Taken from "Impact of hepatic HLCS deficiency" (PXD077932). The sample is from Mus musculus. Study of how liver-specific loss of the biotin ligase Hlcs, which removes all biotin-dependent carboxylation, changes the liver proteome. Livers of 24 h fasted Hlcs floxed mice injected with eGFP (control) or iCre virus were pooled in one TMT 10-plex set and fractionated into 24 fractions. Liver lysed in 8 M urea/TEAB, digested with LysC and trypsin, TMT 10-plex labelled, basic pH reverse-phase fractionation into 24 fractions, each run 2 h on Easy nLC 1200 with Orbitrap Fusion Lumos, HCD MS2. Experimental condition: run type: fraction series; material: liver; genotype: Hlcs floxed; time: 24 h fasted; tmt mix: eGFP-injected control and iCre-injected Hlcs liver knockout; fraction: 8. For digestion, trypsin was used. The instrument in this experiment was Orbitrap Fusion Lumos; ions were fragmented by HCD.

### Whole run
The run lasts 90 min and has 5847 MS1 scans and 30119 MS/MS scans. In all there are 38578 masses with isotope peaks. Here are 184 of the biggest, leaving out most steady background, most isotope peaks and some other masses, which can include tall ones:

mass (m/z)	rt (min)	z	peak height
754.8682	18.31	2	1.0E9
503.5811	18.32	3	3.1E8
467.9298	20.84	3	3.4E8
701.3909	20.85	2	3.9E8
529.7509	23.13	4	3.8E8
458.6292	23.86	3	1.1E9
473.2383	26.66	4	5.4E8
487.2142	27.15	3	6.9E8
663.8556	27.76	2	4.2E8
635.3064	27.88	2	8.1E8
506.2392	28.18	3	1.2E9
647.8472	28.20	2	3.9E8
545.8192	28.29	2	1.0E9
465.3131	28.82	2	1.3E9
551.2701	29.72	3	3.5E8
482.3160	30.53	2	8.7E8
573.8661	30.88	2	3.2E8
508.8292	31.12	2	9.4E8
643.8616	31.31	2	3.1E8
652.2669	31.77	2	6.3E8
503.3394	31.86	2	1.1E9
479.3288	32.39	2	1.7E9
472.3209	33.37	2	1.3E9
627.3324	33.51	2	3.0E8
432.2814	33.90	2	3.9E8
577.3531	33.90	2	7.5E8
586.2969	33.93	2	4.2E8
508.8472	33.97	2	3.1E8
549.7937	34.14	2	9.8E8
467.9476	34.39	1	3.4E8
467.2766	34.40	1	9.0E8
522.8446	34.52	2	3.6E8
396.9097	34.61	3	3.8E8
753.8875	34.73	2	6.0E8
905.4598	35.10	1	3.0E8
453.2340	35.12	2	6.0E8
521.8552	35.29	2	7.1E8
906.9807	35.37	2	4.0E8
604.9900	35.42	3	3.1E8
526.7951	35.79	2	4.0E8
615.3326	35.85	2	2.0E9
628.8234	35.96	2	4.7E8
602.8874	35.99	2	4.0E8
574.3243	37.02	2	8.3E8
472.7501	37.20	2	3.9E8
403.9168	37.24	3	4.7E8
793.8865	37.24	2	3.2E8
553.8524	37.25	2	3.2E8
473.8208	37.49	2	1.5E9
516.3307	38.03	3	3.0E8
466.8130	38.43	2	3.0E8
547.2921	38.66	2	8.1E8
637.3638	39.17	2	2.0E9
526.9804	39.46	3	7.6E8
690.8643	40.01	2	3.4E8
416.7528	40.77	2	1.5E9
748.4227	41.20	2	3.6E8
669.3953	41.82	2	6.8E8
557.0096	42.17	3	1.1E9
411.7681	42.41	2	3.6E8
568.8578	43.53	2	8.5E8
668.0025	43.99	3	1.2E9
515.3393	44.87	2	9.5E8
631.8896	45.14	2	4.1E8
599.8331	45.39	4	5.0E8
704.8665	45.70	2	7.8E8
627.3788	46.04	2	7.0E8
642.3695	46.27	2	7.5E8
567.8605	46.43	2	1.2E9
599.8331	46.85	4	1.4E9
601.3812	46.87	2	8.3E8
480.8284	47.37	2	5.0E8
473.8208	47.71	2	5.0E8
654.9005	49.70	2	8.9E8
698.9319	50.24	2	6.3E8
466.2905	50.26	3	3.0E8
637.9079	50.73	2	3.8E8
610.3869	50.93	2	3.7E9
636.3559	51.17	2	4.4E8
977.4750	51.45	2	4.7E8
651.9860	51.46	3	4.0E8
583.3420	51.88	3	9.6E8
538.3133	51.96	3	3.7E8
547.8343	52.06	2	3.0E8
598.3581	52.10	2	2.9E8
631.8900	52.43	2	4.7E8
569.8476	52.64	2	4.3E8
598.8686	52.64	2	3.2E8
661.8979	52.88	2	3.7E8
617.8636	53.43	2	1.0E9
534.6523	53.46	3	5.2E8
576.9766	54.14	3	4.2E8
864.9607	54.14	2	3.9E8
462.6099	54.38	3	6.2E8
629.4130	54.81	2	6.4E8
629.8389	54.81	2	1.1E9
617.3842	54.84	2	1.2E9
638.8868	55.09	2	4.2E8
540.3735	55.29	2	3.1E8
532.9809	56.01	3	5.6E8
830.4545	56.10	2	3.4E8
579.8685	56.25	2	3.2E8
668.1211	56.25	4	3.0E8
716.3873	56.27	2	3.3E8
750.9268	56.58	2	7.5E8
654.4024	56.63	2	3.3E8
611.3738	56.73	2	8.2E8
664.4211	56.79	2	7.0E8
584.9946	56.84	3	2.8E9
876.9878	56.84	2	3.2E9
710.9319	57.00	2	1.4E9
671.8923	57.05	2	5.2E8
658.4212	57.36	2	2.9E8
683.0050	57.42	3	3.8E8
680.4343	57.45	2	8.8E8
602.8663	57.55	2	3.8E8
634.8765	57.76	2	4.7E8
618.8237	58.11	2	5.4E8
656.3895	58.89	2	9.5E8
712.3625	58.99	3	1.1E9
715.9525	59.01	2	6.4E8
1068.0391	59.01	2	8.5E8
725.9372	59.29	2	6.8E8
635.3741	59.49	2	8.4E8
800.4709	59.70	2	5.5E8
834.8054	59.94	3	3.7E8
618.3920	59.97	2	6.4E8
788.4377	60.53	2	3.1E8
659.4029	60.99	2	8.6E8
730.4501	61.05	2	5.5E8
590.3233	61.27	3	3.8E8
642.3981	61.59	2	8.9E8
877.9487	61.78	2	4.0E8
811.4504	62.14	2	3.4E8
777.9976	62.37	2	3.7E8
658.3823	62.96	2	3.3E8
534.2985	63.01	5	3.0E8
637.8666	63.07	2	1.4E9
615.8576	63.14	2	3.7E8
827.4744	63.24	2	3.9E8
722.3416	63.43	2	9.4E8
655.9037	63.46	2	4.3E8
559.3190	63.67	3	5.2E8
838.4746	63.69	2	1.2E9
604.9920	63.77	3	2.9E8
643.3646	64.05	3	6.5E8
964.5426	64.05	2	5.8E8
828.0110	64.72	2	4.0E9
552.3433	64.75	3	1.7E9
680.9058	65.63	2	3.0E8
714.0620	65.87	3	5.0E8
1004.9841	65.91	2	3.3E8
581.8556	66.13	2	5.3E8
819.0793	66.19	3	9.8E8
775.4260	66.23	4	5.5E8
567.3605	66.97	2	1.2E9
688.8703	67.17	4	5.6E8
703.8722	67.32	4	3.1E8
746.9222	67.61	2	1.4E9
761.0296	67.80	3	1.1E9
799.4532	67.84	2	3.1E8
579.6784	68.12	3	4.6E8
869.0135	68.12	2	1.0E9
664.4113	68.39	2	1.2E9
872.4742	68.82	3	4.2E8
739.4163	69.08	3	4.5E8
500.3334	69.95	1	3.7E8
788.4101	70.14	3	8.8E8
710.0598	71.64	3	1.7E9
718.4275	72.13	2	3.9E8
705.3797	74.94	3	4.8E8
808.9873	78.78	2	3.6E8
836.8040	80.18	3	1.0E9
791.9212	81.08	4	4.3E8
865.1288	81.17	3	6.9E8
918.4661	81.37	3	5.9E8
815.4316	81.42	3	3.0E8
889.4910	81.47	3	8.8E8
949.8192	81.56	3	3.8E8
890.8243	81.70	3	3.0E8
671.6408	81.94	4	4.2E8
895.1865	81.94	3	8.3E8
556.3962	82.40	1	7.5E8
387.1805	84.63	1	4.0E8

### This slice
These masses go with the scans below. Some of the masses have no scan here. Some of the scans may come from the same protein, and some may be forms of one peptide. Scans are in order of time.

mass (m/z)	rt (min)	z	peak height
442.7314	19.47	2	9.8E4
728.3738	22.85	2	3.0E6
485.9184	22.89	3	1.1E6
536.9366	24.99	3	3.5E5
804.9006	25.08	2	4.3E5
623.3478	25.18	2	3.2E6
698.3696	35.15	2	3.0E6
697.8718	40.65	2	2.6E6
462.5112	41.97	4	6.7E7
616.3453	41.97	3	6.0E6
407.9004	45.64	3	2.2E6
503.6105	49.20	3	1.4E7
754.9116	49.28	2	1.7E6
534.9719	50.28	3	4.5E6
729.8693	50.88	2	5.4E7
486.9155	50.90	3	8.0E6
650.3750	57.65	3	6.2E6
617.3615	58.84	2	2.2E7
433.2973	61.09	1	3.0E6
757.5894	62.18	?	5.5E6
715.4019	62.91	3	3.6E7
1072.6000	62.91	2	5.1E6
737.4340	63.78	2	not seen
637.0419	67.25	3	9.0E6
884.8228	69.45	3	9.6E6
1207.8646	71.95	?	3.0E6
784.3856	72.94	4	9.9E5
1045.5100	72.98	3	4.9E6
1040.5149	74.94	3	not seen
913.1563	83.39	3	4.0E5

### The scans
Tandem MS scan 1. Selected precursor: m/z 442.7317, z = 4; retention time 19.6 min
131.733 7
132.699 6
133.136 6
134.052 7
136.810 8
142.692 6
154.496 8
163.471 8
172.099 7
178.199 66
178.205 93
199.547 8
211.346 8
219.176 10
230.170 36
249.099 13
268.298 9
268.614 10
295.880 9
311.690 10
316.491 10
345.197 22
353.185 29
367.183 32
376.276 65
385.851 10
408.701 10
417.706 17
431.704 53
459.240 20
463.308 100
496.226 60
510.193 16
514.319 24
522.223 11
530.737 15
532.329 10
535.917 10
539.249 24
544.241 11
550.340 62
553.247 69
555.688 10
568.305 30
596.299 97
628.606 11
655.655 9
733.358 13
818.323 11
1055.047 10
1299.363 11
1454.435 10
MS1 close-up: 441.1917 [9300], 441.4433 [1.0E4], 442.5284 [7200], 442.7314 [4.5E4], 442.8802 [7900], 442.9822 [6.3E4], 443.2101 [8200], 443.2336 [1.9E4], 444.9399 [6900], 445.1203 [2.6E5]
Peak annotations: tag ion (230.17), b1 (345.20), b4^2 (367.18), y1 (376.28), b5^2 (431.70), b2 (459.24), y2 (463.31), b6^2 (496.23), internal-HEEN (510.19), y3-18 (532.33), b7-18^2 (544.24), y3 (550.34), b7^2 (553.25), a3 (568.31), b3 (596.30), b4 (733.36)
Likeliest peptide: (tmt)-N(deam)NHHEENISSK(tmt) (probable)
From: Spectrin alpha chain, non-erythrocytic 1 (Sptan1, P16546)

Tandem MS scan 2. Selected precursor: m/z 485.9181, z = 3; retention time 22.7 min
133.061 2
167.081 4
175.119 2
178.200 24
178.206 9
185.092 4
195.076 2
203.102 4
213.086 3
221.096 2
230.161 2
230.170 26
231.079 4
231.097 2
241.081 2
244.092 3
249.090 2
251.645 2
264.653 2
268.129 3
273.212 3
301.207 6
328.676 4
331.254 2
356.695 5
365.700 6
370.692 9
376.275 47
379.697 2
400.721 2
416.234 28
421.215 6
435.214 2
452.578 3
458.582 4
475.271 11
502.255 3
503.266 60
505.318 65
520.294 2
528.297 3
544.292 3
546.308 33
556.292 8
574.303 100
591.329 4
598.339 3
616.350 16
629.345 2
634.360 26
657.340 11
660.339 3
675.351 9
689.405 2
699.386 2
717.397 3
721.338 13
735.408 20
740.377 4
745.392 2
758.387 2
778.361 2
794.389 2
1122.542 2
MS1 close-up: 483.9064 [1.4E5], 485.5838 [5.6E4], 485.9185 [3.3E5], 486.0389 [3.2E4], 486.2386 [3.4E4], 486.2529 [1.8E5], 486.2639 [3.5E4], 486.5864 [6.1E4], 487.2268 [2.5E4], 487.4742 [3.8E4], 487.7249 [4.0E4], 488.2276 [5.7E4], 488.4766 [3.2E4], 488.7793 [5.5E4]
Peak annotations: internal-TE-28 (203.10), internal-TE-18 (213.09), internal-M(ox)T-28 (221.10), tag ion (230.17), internal-M(ox)T-18 (231.08), internal-TE (231.10), internal-M(ox)T (249.09), a1 (273.21), b1 (301.21), y1 (376.28), b2 (416.23), a3 (475.27), b3 (503.27), y2 (505.32), a4 (546.31), b4-18 (556.29), b4 (574.30), y3-18 (616.35), y3 (634.36), b5-64 (657.34), y4-18 (717.40), b5 (721.34), y4 (735.41), b6-64 (758.39)
Likeliest peptide: (tmt)-ADSAM(ox)TEEK(tmt) (confident)
From: Solute carrier family 2, facilitated glucose transporter member 9 (Slc2a9, Q3T9X0)

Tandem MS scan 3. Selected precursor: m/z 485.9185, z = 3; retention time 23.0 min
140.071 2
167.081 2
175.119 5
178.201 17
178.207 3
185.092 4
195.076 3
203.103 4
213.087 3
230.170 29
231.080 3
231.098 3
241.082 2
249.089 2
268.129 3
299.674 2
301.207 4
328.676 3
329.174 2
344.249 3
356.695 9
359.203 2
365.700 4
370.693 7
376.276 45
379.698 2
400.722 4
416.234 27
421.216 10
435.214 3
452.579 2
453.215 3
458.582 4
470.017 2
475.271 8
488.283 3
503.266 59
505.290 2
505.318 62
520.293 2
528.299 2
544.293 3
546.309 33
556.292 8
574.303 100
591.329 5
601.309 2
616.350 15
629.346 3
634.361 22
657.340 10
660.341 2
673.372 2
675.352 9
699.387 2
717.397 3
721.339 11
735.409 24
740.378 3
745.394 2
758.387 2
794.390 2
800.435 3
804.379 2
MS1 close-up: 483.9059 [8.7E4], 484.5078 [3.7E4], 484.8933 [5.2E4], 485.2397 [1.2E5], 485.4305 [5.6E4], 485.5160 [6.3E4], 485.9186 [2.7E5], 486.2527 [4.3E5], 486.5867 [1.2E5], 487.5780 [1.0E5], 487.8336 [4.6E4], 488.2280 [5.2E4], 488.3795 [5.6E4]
Same precursor as scan 2 and at about the same time. Shared peaks include that scan's b2, b3, b4, b5, y1, y2, y3 and y4.
Peak annotations: internal-TE-28 (203.10), internal-TE-18 (213.09), tag ion (230.17), internal-M(ox)T-18 (231.08), internal-TE (231.10), internal-M(ox)T (249.09), b1 (301.21), y4-18^2 (359.20), y1 (376.28), b2 (416.23), a3 (475.27), b3 (503.27), y2 (505.32), a4 (546.31), b4-18 (556.29), b4 (574.30), y3-18 (616.35), y3 (634.36), b5-64 (657.34), y4-18 (717.40), b5 (721.34), y4 (735.41), b6-64 (758.39), b6-18 (804.38)
Likeliest peptide: (tmt)-ADSAM(ox)TEEK(tmt) (confident)
From: Solute carrier family 2, facilitated glucose transporter member 9 (Slc2a9, Q3T9X0)

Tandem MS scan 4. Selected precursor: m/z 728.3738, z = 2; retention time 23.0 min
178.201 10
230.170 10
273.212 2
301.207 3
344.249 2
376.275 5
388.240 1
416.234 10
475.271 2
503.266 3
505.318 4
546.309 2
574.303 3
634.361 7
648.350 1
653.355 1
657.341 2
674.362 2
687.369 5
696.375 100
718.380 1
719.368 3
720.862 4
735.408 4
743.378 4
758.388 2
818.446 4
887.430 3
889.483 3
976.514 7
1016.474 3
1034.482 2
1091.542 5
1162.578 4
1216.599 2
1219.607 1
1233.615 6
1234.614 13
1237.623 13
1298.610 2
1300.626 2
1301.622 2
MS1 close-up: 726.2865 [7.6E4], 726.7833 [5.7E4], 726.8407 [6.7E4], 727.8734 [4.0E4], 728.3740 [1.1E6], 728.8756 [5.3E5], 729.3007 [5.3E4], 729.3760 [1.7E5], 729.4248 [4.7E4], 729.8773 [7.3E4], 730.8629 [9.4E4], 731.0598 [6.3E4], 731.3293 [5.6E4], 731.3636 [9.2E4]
The same neutral mass as scan 2, in a different charge state and at about the same time. Shared peaks include scan 2's b1, b2, b3, b4, y1, y2, y3 and y4.
Peak annotations: tag ion (230.17), a1 (273.21), b1 (301.21), y1 (376.28), a2 (388.24), b2 (416.23), a3 (475.27), b3 (503.27), y2 (505.32), a4 (546.31), b4 (574.30), y3 (634.36), b5-64 (657.34), precursor-64^2 (696.38), y4-17 (718.38), precursor-18^2 (719.37), y4 (735.41), b6-64 (758.39), y5-64 (818.45), b7-64 (887.43), y6-64 (889.48), y7-64 (976.51), b8-64 (1016.47), y8-64 (1091.54)
Likeliest peptide: (tmt)-ADSAM(ox)TEEK(tmt) (confident)
From: Solute carrier family 2, facilitated glucose transporter member 9 (Slc2a9, Q3T9X0)

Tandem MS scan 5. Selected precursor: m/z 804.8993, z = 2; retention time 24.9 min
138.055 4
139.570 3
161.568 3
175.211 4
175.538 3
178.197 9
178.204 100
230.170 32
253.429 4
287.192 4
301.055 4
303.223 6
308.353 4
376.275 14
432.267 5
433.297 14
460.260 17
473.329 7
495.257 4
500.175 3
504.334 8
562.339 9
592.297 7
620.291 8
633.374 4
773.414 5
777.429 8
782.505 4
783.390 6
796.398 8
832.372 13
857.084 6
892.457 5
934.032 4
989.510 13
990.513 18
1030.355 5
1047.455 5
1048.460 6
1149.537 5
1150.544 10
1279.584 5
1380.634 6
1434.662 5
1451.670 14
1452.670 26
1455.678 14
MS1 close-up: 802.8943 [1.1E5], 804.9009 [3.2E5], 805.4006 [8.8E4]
Peak annotations: tag ion (230.17), a1 (303.22), y1 (376.28), a2 (432.27), y2 (433.30), b2 (460.26), y7^2 (495.26), y3 (562.34), a3 (592.30), b3 (620.29), y5 (777.43), b5 (832.37), y6 (892.46), y7 (989.51), b7 (1047.46), b7+i (1048.46), y8 (1149.54)
Likeliest peptide: (tmt)-TEC(cam)PN(deam)TNEGK(tmt) (confident)
From: MICOS complex subunit Mic60 (Immt, Q8CAQ8)

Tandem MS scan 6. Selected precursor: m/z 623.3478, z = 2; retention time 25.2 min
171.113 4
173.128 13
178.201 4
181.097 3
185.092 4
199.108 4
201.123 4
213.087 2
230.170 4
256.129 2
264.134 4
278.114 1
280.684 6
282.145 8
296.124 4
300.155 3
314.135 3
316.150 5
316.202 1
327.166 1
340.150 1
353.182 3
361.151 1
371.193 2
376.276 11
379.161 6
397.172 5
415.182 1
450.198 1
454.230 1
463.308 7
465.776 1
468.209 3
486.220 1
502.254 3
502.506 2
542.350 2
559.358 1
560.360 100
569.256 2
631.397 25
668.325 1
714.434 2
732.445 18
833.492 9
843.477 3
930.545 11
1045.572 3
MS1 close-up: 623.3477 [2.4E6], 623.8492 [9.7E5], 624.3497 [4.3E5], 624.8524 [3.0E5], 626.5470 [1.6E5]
Peak annotations: internal-PT-28 (171.11), a2 (173.13), internal-PT-18 (181.10), internal-PS (185.09), internal-PT (199.11), b2 (201.12), internal-DP (213.09), tag ion (230.17), internal-APS (256.13), internal-PTT-18 (282.15), internal-DPT-18 (296.12), internal-PTT (300.16), internal-DPT (314.14), b3 (316.15), internal-PTTA (371.19), y1 (376.28), internal-DPTT (415.18), y2 (463.31), y7^2 (465.78), y3-18 (542.35), y3 (560.36), y4 (631.40), b7-18 (668.33), y5-18 (714.43), y5 (732.45), y6 (833.49), y7 (930.55), y8 (1045.57)
Likeliest peptide: TVDPTTAPSK(tmt) (confident)
From: Lysophosphatidic acid phosphatase type 6 (Acp6, Q8BP40)

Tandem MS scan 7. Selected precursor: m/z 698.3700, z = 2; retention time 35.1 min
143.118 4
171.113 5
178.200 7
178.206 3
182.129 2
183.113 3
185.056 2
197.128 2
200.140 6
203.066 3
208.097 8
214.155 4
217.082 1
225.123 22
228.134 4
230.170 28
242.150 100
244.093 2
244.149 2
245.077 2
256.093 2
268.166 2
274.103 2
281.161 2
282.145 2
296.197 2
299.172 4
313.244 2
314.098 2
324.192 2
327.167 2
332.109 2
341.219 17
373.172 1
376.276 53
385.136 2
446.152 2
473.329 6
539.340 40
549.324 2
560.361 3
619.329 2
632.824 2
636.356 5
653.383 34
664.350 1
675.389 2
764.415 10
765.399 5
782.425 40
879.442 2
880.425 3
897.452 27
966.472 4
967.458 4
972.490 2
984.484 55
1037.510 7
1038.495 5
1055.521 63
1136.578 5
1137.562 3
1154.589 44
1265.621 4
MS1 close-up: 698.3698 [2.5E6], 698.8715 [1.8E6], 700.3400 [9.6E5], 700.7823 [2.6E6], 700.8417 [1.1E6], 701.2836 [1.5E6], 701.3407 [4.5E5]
Peak annotations: internal-VA-28 (143.12), internal-VA (171.11), internal-SD-18 (185.06), internal-QV-28 (200.14), internal-SD (203.07), a2 (214.16), internal-DE-28 (217.08), b2-17 (225.12), internal-QV (228.13), tag ion (230.17), b2 (242.15), internal-EN (244.09), internal-DE (245.08), internal-ASD-18 (256.09), internal-ASD (274.10), internal-QVA (299.17), internal-SDE-18 (314.10), b3-17 (324.19), internal-SDE (332.11), b3 (341.22), internal-VASD (373.17), y1 (376.28), internal-SDEN (446.15), y2 (539.34), y9-18^2 (632.82), y3-17 (636.36), y3 (653.38), y4-18 (764.42), y4-17 (765.40), y4 (782.43), y5-18 (879.44), y5-17 (880.43), y5 (897.45), y6-18 (966.47), y6-17 (967.46), y6 (984.48), y7-18 (1037.51), y7-17 (1038.50), y7 (1055.52), y8-18 (1136.58), y8-17 (1137.56), y8 (1154.59), y9-17 (1265.62)
Likeliest peptide: LQVASDENYK(tmt) (confident)
From: Spectrin alpha chain, non-erythrocytic 1 (Sptan1, P16546)

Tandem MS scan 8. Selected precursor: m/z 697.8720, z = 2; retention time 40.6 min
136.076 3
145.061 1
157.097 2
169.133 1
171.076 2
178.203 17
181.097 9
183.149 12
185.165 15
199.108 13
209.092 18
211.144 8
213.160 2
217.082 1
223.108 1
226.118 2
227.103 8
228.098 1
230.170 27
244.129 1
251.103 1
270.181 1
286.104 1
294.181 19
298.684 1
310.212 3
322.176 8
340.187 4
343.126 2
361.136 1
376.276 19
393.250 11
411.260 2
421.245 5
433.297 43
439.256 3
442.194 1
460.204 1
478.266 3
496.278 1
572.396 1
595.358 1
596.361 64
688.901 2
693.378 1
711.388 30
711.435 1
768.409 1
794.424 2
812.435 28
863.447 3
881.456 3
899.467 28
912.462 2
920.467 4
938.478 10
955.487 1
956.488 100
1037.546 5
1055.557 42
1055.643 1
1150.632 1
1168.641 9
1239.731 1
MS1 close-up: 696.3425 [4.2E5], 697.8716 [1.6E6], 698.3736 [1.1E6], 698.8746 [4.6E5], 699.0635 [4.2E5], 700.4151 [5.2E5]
Peak annotations: imm Y (136.08), internal-GS (145.06), internal-VG (157.10), internal-PI-28 (183.15), internal-IV-28 (185.17), a2 (199.11), b2-18 (209.09), internal-PI (211.14), internal-IV (213.16), internal-TD (217.08), internal-VGS-18 (226.12), b2 (227.10), tag ion (230.17), internal-VGS (244.13), internal-IVG (270.18), internal-PIV (310.21), b3-18 (322.18), b3 (340.19), internal-GSTD (361.14), y1 (376.28), a4 (411.26), b4-18 (421.25), y2 (433.30), b4 (439.26), b5-18 (478.27), b5 (496.28), y3 (596.36), y4-18 (693.38), y4 (711.39), y5-18 (794.42), y5 (812.44), y6-18 (881.46), y6 (899.47), y7-18 (938.48), y7 (956.49), y8-18 (1037.55), y8 (1055.56), y9-18 (1150.63), y9 (1168.64)
Likeliest peptide: EPIVGSTDYGK(tmt) (confident)
From: Spectrin alpha chain, non-erythrocytic 1 (Sptan1, P16546)

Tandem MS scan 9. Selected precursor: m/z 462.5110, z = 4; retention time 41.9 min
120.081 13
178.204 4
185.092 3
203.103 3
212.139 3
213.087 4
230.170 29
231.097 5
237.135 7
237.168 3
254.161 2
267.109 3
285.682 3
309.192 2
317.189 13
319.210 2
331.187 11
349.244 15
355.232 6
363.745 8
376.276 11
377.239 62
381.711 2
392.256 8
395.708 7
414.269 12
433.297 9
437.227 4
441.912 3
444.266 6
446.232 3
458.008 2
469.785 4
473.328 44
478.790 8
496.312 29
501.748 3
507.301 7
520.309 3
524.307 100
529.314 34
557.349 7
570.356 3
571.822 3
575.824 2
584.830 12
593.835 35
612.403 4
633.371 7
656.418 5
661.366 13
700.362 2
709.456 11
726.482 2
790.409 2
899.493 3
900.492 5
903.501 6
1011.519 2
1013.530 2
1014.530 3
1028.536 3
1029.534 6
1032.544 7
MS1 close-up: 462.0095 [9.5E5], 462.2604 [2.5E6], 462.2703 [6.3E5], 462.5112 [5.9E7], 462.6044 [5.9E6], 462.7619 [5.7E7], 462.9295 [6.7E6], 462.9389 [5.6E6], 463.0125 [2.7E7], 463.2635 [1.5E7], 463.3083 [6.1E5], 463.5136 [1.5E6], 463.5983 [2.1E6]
Peak annotations: imm F (120.08), internal-ET-28 (203.10), internal-ET-18 (213.09), tag ion (230.17), internal-ET (231.10), y2^2 (237.17), internal-PR (254.16), internal-HE (267.11), b3^2 (331.19), a1 (349.24), y4-17^2 (355.23), y4^2 (363.75), y1 (376.28), b1 (377.24), b4^2 (395.71), y5^2 (414.27), b5-18^2 (437.23), y9^3 (441.91), b5^2 (446.23), precursor-18^4 (458.01), y6-18^2 (469.79), y2 (473.33), y6^2 (478.79), a2 (496.31), b6-18^2 (501.75), y7-18^2 (520.31), b2 (524.31), y7^2 (529.31), y8-18^2 (584.83), y8^2 (593.84), y3-17 (612.40), a3 (633.37), b3 (661.37), y4-17 (709.46), y4 (726.48), b4 (790.41)
Likeliest peptide: (tmt)-FFHETETPRPK(tmt) (confident)
From: NADH dehydrogenase [ubiquinone] 1 alpha subcomplex subunit 6 (Ndufa6, Q9CQZ5)

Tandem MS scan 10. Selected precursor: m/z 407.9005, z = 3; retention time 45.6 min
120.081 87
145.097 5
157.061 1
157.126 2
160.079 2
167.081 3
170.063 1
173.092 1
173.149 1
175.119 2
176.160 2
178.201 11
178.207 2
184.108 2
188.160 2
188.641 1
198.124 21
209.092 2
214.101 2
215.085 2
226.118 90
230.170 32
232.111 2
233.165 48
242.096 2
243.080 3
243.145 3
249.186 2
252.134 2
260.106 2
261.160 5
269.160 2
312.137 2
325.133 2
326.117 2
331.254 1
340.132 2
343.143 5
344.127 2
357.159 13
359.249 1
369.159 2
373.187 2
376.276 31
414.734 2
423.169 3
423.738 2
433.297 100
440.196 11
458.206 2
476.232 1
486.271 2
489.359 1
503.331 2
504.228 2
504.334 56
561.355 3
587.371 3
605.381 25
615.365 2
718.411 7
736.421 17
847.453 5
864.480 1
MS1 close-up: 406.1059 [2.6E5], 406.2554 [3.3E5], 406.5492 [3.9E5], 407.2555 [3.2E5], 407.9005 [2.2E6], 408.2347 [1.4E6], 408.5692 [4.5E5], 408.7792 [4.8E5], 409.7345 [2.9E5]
Peak annotations: imm F (120.08), internal-TA-28 (145.10), internal-TA (173.09), y1^2 (188.64), internal-PQ-28 (198.12), internal-PQ (226.12), tag ion (230.17), internal-QM-28 (232.11), a2 (233.17), internal-QM (260.11), b2 (261.16), internal-PQM (357.16), y1-17 (359.25), y1 (376.28), y6-18^2 (423.74), y2 (433.30), internal-PQMT (458.21), b4 (486.27), y3 (504.33), y4-18 (587.37), y4 (605.38), y5-18 (718.41), y5 (736.42), y6-17 (847.45), y6 (864.48)
Likeliest peptide: FIPQMTAGK(tmt) (confident)
From: Long-chain specific acyl-CoA dehydrogenase, mitochondrial (Acadl, P51174)

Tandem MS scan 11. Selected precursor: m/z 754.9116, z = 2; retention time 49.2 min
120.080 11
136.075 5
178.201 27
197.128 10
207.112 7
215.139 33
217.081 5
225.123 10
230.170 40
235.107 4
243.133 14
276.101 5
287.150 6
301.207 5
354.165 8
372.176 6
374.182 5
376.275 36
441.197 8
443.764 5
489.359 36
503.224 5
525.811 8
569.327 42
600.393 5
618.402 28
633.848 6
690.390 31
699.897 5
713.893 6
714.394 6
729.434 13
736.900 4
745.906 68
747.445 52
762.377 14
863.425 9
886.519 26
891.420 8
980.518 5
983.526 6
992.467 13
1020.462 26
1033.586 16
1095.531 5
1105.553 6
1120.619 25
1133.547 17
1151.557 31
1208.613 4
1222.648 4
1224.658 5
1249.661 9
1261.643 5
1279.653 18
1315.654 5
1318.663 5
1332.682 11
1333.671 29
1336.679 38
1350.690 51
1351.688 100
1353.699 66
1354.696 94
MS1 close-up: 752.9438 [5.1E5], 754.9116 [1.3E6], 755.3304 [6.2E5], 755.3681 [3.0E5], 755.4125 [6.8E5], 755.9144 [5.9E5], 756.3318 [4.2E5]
Peak annotations: imm F (120.08), internal-SF-28 (207.11), a2 (215.14), internal-ES (217.08), b2-18 (225.12), tag ion (230.17), internal-SF (235.11), b2 (243.13), b3-18 (354.17), b3 (372.18), y1 (376.28), b4-18 (441.20), y5-17^2 (443.76), y2 (489.36), y6^2 (525.81), y7^2 (569.33), y3-18 (600.39), y3 (618.40), y8^2 (633.85), y9^2 (690.39), y4-18 (729.43), precursor-18^2 (745.91), y4 (747.45), b6 (762.38), a7 (863.43), y5-17 (886.52), b7 (891.42), a8 (992.47), b8 (1020.46), y6-17 (1033.59), a9 (1105.55), y7-17 (1120.62), b9 (1133.55), y8-17 (1249.66)
Likeliest peptide: ELESFREELK(tmt) (confident)
From: Alpha-2-macroglobulin receptor-associated protein (Lrpap1, P55302)

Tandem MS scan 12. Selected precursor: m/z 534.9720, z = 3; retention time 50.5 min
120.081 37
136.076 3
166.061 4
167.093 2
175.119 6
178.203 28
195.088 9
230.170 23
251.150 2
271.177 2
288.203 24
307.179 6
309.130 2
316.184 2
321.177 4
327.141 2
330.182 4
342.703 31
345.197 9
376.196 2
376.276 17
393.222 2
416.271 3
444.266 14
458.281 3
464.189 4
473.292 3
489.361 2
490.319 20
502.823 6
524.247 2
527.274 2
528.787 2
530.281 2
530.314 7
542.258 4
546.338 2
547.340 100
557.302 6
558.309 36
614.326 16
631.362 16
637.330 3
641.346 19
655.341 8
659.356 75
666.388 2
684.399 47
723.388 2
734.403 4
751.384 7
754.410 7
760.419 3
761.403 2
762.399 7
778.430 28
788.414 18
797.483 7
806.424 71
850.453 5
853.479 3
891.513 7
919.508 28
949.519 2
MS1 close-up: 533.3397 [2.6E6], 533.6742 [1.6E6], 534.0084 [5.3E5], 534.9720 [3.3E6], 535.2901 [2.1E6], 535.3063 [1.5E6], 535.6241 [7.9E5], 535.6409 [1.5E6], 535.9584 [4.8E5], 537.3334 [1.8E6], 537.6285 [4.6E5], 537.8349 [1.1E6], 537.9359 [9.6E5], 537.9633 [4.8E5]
Peak annotations: imm F (120.08), internal-HG-28 (167.09), internal-HG (195.09), tag ion (230.17), internal-IH (251.15), internal-HGN (309.13), y4^2 (342.70), b1 (345.20), y1 (376.28), a2 (416.27), b2 (444.27), y2-17 (473.29), y2 (490.32), b7^2 (528.79), a3 (530.31), y3 (547.34), b8^2 (557.30), b3 (558.31), b9^2 (614.33), a4 (631.36), b4-18 (641.35), b4 (659.36), y4-18 (666.39), y4 (684.40), a5 (778.43), b5-18 (788.41), y5 (797.48), b5 (806.42), a6 (891.51), b6 (919.51)
Likeliest peptide: (tmt)-DVNTFIHGNK(tmt) (confident)
From: Angiogenin (Ang, P21570)

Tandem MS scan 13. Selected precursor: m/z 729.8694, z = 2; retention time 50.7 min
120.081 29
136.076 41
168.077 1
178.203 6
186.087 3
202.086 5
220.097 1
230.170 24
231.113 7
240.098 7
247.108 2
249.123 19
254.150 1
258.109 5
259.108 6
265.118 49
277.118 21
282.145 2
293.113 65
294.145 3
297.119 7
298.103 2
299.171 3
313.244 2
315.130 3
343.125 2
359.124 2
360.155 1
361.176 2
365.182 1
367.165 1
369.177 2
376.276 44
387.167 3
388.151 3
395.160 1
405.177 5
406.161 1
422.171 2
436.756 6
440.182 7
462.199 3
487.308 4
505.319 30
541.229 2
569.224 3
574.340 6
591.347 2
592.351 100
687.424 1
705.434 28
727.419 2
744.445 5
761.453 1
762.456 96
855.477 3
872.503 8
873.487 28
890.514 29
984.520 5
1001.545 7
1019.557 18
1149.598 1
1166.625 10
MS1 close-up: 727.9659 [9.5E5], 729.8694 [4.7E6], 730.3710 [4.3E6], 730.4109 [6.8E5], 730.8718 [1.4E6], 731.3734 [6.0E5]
Peak annotations: imm F (120.08), imm Y (136.08), internal-QG (186.09), tag ion (230.17), internal-EQ-18 (240.10), internal-EF-28 (249.12), internal-EQ (258.11), internal-EF-18 (259.11), a2 (265.12), internal-EF (277.12), b2 (293.11), internal-EQG-18 (297.12), internal-QGL (299.17), internal-EQG (315.13), y1 (376.28), internal-FEQ-18 (387.17), internal-EFE-18 (388.15), internal-FEQ (405.18), internal-EFE (406.16), b3-18 (422.17), y6-18^2 (436.76), b3 (440.18), internal-FEQG (462.20), y2-18 (487.31), y2 (505.32), a4 (541.23), b4 (569.22), y3-18 (574.34), y3 (592.35), y4-18 (687.42), y4 (705.43), y5-18 (744.45), y5 (762.46), y6-18 (872.50), y6-17 (873.49), y6 (890.51), y7-18 (1001.55), y7 (1019.56), y8-17 (1149.60), y8 (1166.63)
Likeliest peptide: YEFEQGLSEK(tmt) (confident)
From: MICOS complex subunit Mic60 (Immt, Q8CAQ8)

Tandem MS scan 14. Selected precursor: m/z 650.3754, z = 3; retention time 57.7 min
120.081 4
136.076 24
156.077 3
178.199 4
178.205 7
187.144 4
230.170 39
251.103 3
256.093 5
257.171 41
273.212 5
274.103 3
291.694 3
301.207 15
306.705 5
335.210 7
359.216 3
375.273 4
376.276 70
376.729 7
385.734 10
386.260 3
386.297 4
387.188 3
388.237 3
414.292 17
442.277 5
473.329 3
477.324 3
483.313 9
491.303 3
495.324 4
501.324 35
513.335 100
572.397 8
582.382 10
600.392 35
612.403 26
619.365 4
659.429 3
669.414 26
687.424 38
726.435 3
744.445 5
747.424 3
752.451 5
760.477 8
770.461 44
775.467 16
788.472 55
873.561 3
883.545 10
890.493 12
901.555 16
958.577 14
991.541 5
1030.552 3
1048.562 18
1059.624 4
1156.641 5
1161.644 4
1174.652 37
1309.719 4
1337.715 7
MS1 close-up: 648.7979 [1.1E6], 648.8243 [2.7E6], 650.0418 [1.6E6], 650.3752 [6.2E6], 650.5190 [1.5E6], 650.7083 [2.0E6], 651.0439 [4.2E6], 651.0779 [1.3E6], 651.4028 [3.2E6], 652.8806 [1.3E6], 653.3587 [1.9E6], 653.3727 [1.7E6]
Peak annotations: imm Y (136.08), tag ion (230.17), internal-GTD-18 (256.09), y2^2 (257.17), a1 (273.21), internal-GTD (274.10), b1 (301.21), y3^2 (306.71), y1 (376.28), a2 (386.30), internal-LGTD (387.19), y4^2 (388.24), b2 (414.29), a3 (473.33), b3-18 (483.31), y2-18 (495.32), b3 (501.32), y2 (513.34), a4 (572.40), b4-18 (582.38), b4 (600.39), y3 (612.40), a5 (659.43), b5-18 (669.41), b5 (687.42), a6 (760.48), b6-18 (770.46), y4 (775.47), b6 (788.47), a7 (873.56), b7-18 (883.55), y5 (890.49), b7 (901.56), b8 (958.58), y6 (991.54), y7-18 (1030.55), y7 (1048.56), b9 (1059.62), b10-18 (1156.64), y8 (1161.64), b10 (1174.65), a11 (1309.72), b11 (1337.72)
Likeliest peptide: (tmt)-AISVSTLGTDYVHK(tmt) (confident)
From: Glutaminase liver isoform, mitochondrial (Gls2, Q571F8)

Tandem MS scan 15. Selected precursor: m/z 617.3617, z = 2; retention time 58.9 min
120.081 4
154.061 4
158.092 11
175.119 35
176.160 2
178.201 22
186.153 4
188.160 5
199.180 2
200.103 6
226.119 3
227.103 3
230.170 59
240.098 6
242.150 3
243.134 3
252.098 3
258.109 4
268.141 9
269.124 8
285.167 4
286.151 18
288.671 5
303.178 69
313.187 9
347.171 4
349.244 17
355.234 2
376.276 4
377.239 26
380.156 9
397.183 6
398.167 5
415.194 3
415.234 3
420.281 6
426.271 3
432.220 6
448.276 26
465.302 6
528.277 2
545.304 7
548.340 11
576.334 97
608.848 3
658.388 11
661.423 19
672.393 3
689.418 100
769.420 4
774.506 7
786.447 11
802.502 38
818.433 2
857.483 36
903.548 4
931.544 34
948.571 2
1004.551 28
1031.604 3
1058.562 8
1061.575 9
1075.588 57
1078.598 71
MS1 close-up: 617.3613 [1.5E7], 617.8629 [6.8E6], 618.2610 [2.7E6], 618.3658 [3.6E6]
Peak annotations: imm F (120.08), y1-17 (158.09), y1 (175.12), internal-AQ (200.10), tag ion (230.17), internal-EQ-18 (240.10), internal-QL (242.15), internal-IE (243.13), internal-EQ (258.11), y2-18 (285.17), y2-17 (286.15), y2 (303.18), internal-AQL (313.19), a1 (349.24), internal-QLI (355.23), b1 (377.24), y3-17 (415.19), a2 (420.28), internal-AQLI (426.27), y3 (432.22), b2 (448.28), y4-17 (528.28), y4 (545.30), a3 (548.34), b3 (576.33), precursor-17^2 (608.85), y5 (658.39), a4 (661.42), b4-17 (672.39), b4 (689.42), y6-17 (769.42), a5 (774.51), y6 (786.45), b5 (802.50), y7 (857.48), a6 (903.55), b6 (931.54)
Likeliest peptide: (tmt)-FAQLIEQR (confident)
From: Lysophosphatidic acid phosphatase type 6 (Acp6, Q8BP40)

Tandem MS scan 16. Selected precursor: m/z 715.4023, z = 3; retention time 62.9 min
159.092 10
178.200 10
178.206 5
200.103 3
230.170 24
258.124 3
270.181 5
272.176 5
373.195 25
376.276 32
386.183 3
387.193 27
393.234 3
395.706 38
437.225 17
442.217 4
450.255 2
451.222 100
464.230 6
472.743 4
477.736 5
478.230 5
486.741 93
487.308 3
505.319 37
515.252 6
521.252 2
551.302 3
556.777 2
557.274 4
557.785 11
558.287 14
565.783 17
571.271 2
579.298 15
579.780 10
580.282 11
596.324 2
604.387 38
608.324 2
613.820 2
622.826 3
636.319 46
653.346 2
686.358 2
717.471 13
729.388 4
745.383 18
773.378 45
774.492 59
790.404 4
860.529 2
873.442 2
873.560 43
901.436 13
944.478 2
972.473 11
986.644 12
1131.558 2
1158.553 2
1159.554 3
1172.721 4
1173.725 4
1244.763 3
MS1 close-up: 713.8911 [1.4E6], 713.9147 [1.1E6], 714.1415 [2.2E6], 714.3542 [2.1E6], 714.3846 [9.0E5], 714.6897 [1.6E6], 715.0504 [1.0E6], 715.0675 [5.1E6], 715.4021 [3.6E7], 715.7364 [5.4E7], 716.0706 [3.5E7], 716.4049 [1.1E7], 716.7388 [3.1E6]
Peak annotations: imm W (159.09), internal-QA (200.10), tag ion (230.17), internal-AW (258.12), internal-IVG (270.18), y1 (376.28), internal-QAW (386.18), b5^2 (387.19), b1 (393.23), b6-18^2 (442.22), b2 (450.26), b6^2 (451.22), b7-18^2 (477.74), b7-17^2 (478.23), b7^2 (486.74), y2-18 (487.31), y2 (505.32), a3 (551.30), b8-17^2 (571.27), b3 (579.30), b8^2 (579.78), b8^2+i (580.28), y3 (604.39), a4 (608.32), b4 (636.32), y4 (717.47), a5 (745.38), b5 (773.38), y5 (774.49), a6 (873.44), y6 (873.56), b6 (901.44), a7 (944.48), b7 (972.47), y7 (986.64), b8 (1158.55), b8+i (1159.55), y8 (1172.72), y8+i (1173.73)
Likeliest peptide: (tmt)-YGEGHQAWIVGIVEK(tmt) (confident)
From: Selenide, water dikinase 2 (Sephs2, P97364)

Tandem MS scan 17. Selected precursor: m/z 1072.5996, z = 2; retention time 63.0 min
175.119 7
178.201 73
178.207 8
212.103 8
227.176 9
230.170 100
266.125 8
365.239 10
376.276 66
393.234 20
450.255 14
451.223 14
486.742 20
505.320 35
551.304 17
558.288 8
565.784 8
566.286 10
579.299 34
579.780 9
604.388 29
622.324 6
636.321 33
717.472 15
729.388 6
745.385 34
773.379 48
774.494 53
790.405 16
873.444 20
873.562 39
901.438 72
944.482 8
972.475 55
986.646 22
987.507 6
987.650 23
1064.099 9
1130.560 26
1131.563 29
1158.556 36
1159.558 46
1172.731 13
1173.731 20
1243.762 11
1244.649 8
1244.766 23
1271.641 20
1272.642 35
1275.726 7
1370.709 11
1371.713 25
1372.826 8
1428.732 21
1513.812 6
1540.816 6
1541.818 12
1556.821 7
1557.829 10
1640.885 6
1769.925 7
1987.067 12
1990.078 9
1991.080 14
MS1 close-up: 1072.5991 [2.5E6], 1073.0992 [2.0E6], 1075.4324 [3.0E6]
The same neutral mass as scan 16, in a different charge state and at about the same time. The peaks in common include that scan's y1, y2, y3, y4, y5, y6, y7 and y8.
Peak annotations: tag ion (230.17), internal-HQ (266.13), a1 (365.24), y1 (376.28), b1 (393.23), b2 (450.26), b7^2 (486.74), y2 (505.32), a3 (551.30), b3 (579.30), b8^2 (579.78), y3 (604.39), b4 (636.32), y4 (717.47), a5 (745.39), b5 (773.38), y5 (774.49), a6 (873.44), y6 (873.56), b6 (901.44), a7 (944.48), b7 (972.48), y7 (986.65), y7+i (987.65), a8 (1130.56), a8+i (1131.56), b8 (1158.56), b8+i (1159.56), y8 (1172.73), y9 (1243.76), b9 (1271.64), b10 (1370.71), b12 (1540.82)
Likeliest peptide: (tmt)-YGEGHQAWIVGIVEK(tmt) (confident)
From: Selenide, water dikinase 2 (Sephs2, P97364)

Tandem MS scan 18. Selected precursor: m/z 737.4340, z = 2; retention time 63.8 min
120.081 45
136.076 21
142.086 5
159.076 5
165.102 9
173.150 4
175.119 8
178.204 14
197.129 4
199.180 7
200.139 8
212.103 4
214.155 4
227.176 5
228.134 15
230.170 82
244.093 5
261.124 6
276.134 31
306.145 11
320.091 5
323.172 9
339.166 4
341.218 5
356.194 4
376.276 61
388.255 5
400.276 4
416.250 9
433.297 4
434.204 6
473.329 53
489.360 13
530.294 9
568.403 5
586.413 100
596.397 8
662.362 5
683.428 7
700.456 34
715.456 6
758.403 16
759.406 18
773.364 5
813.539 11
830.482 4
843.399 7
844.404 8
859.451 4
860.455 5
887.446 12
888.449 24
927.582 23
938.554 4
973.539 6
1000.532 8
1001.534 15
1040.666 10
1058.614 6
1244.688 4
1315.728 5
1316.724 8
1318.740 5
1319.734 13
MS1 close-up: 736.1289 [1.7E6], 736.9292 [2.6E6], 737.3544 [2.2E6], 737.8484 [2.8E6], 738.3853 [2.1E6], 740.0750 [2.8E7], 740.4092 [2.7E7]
Peak annotations: imm F (120.08), b2 (159.08), internal-IN-28 (200.14), internal-NP (212.10), internal-IN (228.13), tag ion (230.17), internal-FQ (276.13), b3 (306.15), internal-INL (341.22), internal-QIN (356.19), y1 (376.28), b4 (434.20), y2 (489.36), y3-18 (568.40), y3 (586.41), y4-17 (683.43), y4 (700.46), y5 (813.54), y6 (927.58), y7 (1040.67)
Likeliest peptide: SAFQINLNPLK(tmt) (confident)
From: Synaptophysin-like protein 1 (Sypl1, O09117)

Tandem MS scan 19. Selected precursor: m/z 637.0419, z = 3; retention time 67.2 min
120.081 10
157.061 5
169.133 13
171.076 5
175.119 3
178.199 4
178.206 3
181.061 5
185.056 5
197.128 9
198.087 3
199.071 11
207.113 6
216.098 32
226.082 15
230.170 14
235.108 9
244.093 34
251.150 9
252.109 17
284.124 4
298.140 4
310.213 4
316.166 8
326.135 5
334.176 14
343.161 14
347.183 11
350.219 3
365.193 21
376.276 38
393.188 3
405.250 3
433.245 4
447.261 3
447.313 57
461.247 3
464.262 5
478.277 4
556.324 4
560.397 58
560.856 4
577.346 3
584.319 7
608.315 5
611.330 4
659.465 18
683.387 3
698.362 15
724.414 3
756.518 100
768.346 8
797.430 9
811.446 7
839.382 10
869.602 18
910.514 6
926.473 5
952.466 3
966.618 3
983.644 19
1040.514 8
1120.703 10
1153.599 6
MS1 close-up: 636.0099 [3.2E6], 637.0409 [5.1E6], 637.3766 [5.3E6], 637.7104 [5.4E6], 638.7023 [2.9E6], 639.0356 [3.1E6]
Peak annotations: imm F (120.08), internal-PV-28 (169.13), internal-PV (197.13), internal-SF-28 (207.11), a2 (216.10), b2-18 (226.08), tag ion (230.17), internal-SF (235.11), b2 (244.09), internal-IH (251.15), internal-HN (252.11), internal-LPV (310.21), internal-VSF-18 (316.17), b3-17 (326.14), internal-VSF (334.18), b3 (343.16), internal-VIH (350.22), internal-IHN (365.19), y1 (376.28), internal-VSFV (433.25), internal-SFVI (447.26), y2 (447.31), internal-VIHN (464.26), internal-IHNL (478.28), y3 (560.40), y8^2 (560.86), y4 (659.47), y5 (756.52), y6 (869.60), b8 (926.47), y7-17 (966.62), y7 (983.64), b9 (1040.51), y8 (1120.70), b10 (1153.60)
Likeliest peptide: NEVSFVIHNLPVLAK(tmt) (confident)
From: Selenide, water dikinase 1 (Sephs1, Q8BH69)

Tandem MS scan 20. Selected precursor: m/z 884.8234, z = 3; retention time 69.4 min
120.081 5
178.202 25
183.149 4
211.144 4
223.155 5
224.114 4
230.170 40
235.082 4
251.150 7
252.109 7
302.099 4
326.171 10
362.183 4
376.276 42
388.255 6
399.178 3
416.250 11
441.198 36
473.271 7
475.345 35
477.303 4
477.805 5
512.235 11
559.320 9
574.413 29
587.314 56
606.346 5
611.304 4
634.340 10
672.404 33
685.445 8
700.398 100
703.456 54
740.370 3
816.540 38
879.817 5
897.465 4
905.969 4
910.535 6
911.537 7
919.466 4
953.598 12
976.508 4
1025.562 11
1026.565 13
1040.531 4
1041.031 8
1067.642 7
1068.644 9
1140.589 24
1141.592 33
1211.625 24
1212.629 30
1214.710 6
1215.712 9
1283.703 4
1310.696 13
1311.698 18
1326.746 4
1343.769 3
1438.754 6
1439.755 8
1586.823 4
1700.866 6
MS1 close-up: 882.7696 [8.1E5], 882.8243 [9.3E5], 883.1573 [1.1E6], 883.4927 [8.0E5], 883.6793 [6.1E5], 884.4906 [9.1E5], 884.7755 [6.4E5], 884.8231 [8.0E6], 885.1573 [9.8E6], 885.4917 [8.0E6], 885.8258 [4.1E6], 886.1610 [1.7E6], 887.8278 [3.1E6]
Peak annotations: imm F (120.08), internal-IP-28 (183.15), internal-IP (211.14), internal-HL-28 (223.16), internal-NH-28 (224.11), tag ion (230.17), internal-HL (251.15), internal-NH (252.11), internal-DDA (302.10), internal-PLD (326.17), y1 (376.28), a1 (388.26), internal-FNH (399.18), b1 (416.25), internal-PLDD (441.20), b2 (473.27), y2 (475.35), y6^2 (477.30), internal-PLDDA (512.24), a3 (559.32), y3 (574.41), b3 (587.31), internal-PLDDAV (611.30), a4 (672.40), y4-18 (685.45), b4 (700.40), y4 (703.46), y5 (816.54), b6 (910.54), b6+i (911.54), y6 (953.60), b7 (1025.56), b7+i (1026.57), y7 (1067.64), b8 (1140.59), b8+i (1141.59), b9 (1211.63), b9+i (1212.63), y8 (1214.71), y8+i (1215.71), b10 (1310.70), b10+i (1311.70), b11 (1438.75), b11+i (1439.76)
Likeliest peptide: (tmt)-WGNIPLDDAVQFNHLEVVK(tmt) (confident)
From: Glutaminase liver isoform, mitochondrial (Gls2, Q571F8)

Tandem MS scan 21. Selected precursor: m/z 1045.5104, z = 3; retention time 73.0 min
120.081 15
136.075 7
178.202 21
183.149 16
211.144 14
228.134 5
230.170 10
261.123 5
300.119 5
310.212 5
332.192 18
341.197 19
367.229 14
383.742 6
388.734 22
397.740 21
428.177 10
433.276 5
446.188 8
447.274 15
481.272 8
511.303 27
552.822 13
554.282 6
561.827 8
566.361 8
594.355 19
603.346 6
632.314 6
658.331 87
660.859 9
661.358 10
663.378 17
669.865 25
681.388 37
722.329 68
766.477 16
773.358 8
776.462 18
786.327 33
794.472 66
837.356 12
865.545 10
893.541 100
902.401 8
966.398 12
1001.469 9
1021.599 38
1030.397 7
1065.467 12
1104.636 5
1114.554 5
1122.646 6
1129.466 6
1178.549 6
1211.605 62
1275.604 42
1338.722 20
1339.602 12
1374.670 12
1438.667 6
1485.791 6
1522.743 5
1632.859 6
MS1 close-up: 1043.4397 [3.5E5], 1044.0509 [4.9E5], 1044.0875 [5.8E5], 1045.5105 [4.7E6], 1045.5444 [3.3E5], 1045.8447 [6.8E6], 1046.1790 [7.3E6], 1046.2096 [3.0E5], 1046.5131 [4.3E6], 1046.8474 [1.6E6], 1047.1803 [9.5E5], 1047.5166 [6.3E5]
Peak annotations: imm F (120.08), imm Y (136.08), internal-PL-28 (183.15), internal-PL (211.14), internal-VQ (228.13), tag ion (230.17), internal-YP (261.12), internal-PLV (310.21), b5-18^2 (332.19), b5^2 (341.20), b1 (367.23), b6-18^2 (388.73), b6^2 (397.74), internal-QTTD (446.19), b7^2 (447.27), b3 (481.27), b8^2 (511.30), b9-18^2 (552.82), internal-PLVED (554.28), b9^2 (561.83), a4 (566.36), b4 (594.36), b10-18^2 (603.35), b11-18^2 (660.86), b11-18^2+i (661.36), b5-18 (663.38), b11^2 (669.87), b5 (681.39), y6-64 (722.33), a6 (766.48), b6-18 (776.46), y6 (786.33), b6 (794.47), y7-64 (837.36), a7 (865.55), b7 (893.54), y8-64 (966.40), b8 (1021.60), y8 (1030.40), y9-64 (1065.47), b9-18 (1104.64), b9 (1122.65), y9 (1129.47), y10-64 (1178.55), y11-64 (1275.60), b11 (1338.72), y11 (1339.60), y12-64 (1438.67), b12 (1485.79), b13 (1632.86)
Likeliest peptide: (tmt)-HGGLSLVQTTDFFYPLVEDPYM(ox)M(ox)GR (confident)
From: Selenide, water dikinase 2 (Sephs2, P97364)

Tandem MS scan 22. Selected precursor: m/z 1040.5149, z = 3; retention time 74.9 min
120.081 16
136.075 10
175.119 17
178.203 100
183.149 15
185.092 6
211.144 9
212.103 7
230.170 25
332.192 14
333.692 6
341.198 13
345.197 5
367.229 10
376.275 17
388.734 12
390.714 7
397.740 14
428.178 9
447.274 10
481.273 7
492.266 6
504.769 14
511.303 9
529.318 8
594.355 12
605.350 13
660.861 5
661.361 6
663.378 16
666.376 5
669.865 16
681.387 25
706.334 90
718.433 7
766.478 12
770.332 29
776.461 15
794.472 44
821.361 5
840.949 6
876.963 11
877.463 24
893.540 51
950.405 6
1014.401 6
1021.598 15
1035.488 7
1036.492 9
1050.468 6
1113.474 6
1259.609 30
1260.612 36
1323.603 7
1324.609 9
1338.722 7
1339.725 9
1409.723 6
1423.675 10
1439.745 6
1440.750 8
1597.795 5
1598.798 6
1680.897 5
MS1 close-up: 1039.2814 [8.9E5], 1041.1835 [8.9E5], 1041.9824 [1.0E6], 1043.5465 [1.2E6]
Peak annotations: imm F (120.08), imm Y (136.08), y1 (175.12), internal-PL-28 (183.15), internal-PL (211.14), tag ion (230.17), b5-18^2 (332.19), b5^2 (341.20), b1 (367.23), b6-18^2 (388.73), b6^2 (397.74), b7^2 (447.27), b3 (481.27), b8^2 (511.30), b4 (594.36), b11-18^2 (660.86), b11-18^2+i (661.36), b5-18 (663.38), b11^2 (669.87), b5 (681.39), y6-64 (706.33), a6 (766.48), y6 (770.33), b6-18 (776.46), b6 (794.47), y7-64 (821.36), b7 (893.54), y8-64 (950.41), y8 (1014.40), b8 (1021.60), y9 (1113.47), y11-64 (1259.61), y11-64+i (1260.61), y11 (1323.60), y11+i (1324.61), b11 (1338.72), b11+i (1339.73)
Likeliest peptide: (tmt)-HGGLSLVQTTDFFYPLVEDPYM(ox)MGR with an M+1 precursor (possible) / (tmt)-HGGLSLVQTTDFFYPLVEDPYMM(ox)GR with an M+1 precursor (possible)
From: Selenide, water dikinase 2 (Sephs2, P97364)

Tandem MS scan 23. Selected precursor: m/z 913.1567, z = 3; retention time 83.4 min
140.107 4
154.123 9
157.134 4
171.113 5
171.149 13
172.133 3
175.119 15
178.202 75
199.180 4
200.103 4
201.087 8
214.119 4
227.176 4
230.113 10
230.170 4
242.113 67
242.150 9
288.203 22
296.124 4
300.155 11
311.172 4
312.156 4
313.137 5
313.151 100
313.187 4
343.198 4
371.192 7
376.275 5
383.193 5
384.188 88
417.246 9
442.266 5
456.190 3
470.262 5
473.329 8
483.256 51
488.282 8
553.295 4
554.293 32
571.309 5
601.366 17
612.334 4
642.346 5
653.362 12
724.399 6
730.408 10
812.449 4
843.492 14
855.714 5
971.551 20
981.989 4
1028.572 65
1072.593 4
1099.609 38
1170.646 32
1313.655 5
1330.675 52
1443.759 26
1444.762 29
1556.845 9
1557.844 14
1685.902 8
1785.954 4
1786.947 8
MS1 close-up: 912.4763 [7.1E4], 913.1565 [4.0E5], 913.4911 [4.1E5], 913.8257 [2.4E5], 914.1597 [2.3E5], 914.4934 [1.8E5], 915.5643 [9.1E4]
Peak annotations: internal-AV (171.11), y1 (175.12), internal-LL-28 (199.18), internal-QA (200.10), internal-AE (201.09), a2 (214.12), internal-LL (227.18), internal-TQ (230.11), b2 (242.11), internal-QL (242.15), y2 (288.20), b3-17 (296.12), internal-VAE (300.16), b3 (313.15), internal-AAVA (313.19), internal-TQL (343.20), internal-AVAE (371.19), b4 (384.19), y3 (417.25), internal-VTQL (442.27), b5 (483.26), y4 (488.28), b6 (554.29), y5 (601.37), b7 (653.36), b8 (724.40), y6 (730.41), y7 (843.49), y9 (971.55), y10 (1028.57), y11 (1099.61), y12 (1170.65), y13-17 (1313.66), y13 (1330.68), y14 (1443.76), y14+i (1444.76), y15 (1556.85), y15+i (1557.84), y17 (1785.95), y17+i (1786.95)
Likeliest peptide: (ac)-AQAAVAVAEVTQLLC(cam)AAGGALELAELR (confident)
From: Protein mono-ADP-ribosyltransferase PARP12 (Parp12, Q8BZ20)

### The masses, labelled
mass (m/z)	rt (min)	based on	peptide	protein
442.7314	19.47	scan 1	(tmt)-N(deam)NHHEENISSK(tmt)	Sptan1
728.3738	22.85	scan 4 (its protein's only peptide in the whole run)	(tmt)-ADSAM(ox)TEEK(tmt)	Slc2a9 (rests on one peptide)
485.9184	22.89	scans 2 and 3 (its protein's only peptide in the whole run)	(tmt)-ADSAM(ox)TEEK(tmt)	Slc2a9 (rests on one peptide)
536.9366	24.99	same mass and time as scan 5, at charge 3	(tmt)-TEC(cam)PN(deam)TNEGK(tmt)	Immt
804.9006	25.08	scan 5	(tmt)-TEC(cam)PN(deam)TNEGK(tmt)	Immt
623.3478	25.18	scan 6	TVDPTTAPSK(tmt)	Acp6
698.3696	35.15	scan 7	LQVASDENYK(tmt)	Sptan1
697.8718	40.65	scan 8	EPIVGSTDYGK(tmt)	Sptan1
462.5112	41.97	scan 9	(tmt)-FFHETETPRPK(tmt)	Ndufa6
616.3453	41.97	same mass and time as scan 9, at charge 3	(tmt)-FFHETETPRPK(tmt)	Ndufa6
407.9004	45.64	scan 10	FIPQMTAGK(tmt)	Acadl
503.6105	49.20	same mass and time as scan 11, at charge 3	ELESFREELK(tmt)	Lrpap1
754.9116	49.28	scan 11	ELESFREELK(tmt)	Lrpap1
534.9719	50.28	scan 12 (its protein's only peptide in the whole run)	(tmt)-DVNTFIHGNK(tmt)	Ang (rests on one peptide)
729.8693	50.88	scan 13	YEFEQGLSEK(tmt)	Immt
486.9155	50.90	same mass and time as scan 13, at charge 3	YEFEQGLSEK(tmt)	Immt
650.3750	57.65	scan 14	(tmt)-AISVSTLGTDYVHK(tmt)	Gls2
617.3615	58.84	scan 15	(tmt)-FAQLIEQR	Acp6
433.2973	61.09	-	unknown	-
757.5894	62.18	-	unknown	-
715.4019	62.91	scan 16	(tmt)-YGEGHQAWIVGIVEK(tmt)	Sephs2
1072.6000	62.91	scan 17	(tmt)-YGEGHQAWIVGIVEK(tmt)	Sephs2
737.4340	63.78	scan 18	SAFQINLNPLK(tmt)	Sypl1
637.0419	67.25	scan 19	NEVSFVIHNLPVLAK(tmt)	Sephs1
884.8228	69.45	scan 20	(tmt)-WGNIPLDDAVQFNHLEVVK(tmt)	Gls2
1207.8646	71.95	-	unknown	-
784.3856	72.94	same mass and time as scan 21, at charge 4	(tmt)-HGGLSLVQTTDFFYPLVEDPYM(ox)M(ox)GR	Sephs2
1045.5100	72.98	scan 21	(tmt)-HGGLSLVQTTDFFYPLVEDPYM(ox)M(ox)GR	Sephs2
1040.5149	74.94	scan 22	(tmt)-HGGLSLVQTTDFFYPLVEDPYM(ox)MGR with an M+1 precursor (site uncertain)	Sephs2
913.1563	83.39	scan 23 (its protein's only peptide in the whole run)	(ac)-AQAAVAVAEVTQLLC(cam)AAGGALELAELR	Parp12 (rests on one peptide)

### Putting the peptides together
- Scans 1, 7 and 8: 3 peptides of Spectrin alpha chain, non-erythrocytic 1 (Sptan1, P16546). These scans cover residues 64-73, 910-920 and 1940-1950 of its 2472 residues.
- Scans 5 and 13: 2 peptides of MICOS complex subunit Mic60 (Immt, Q8CAQ8). These scans cover residues 170-179 and 506-515 of its 757 residues.
- Scans 6 and 15: 2 peptides of Lysophosphatidic acid phosphatase type 6 (Acp6, Q8BP40). These scans cover residues 265-272 and 307-316 of its 418 residues.
- Scans 14 and 20: 2 peptides of Glutaminase liver isoform, mitochondrial (Gls2, Q571F8). These scans cover residues 227-240 and 552-570 of its 602 residues.
- Scans 16, 17, 21 and 22: 2 peptides of Selenide, water dikinase 2 (Sephs2, P97364). These scans cover residues 131-155 and 398-412 of its 452 residues.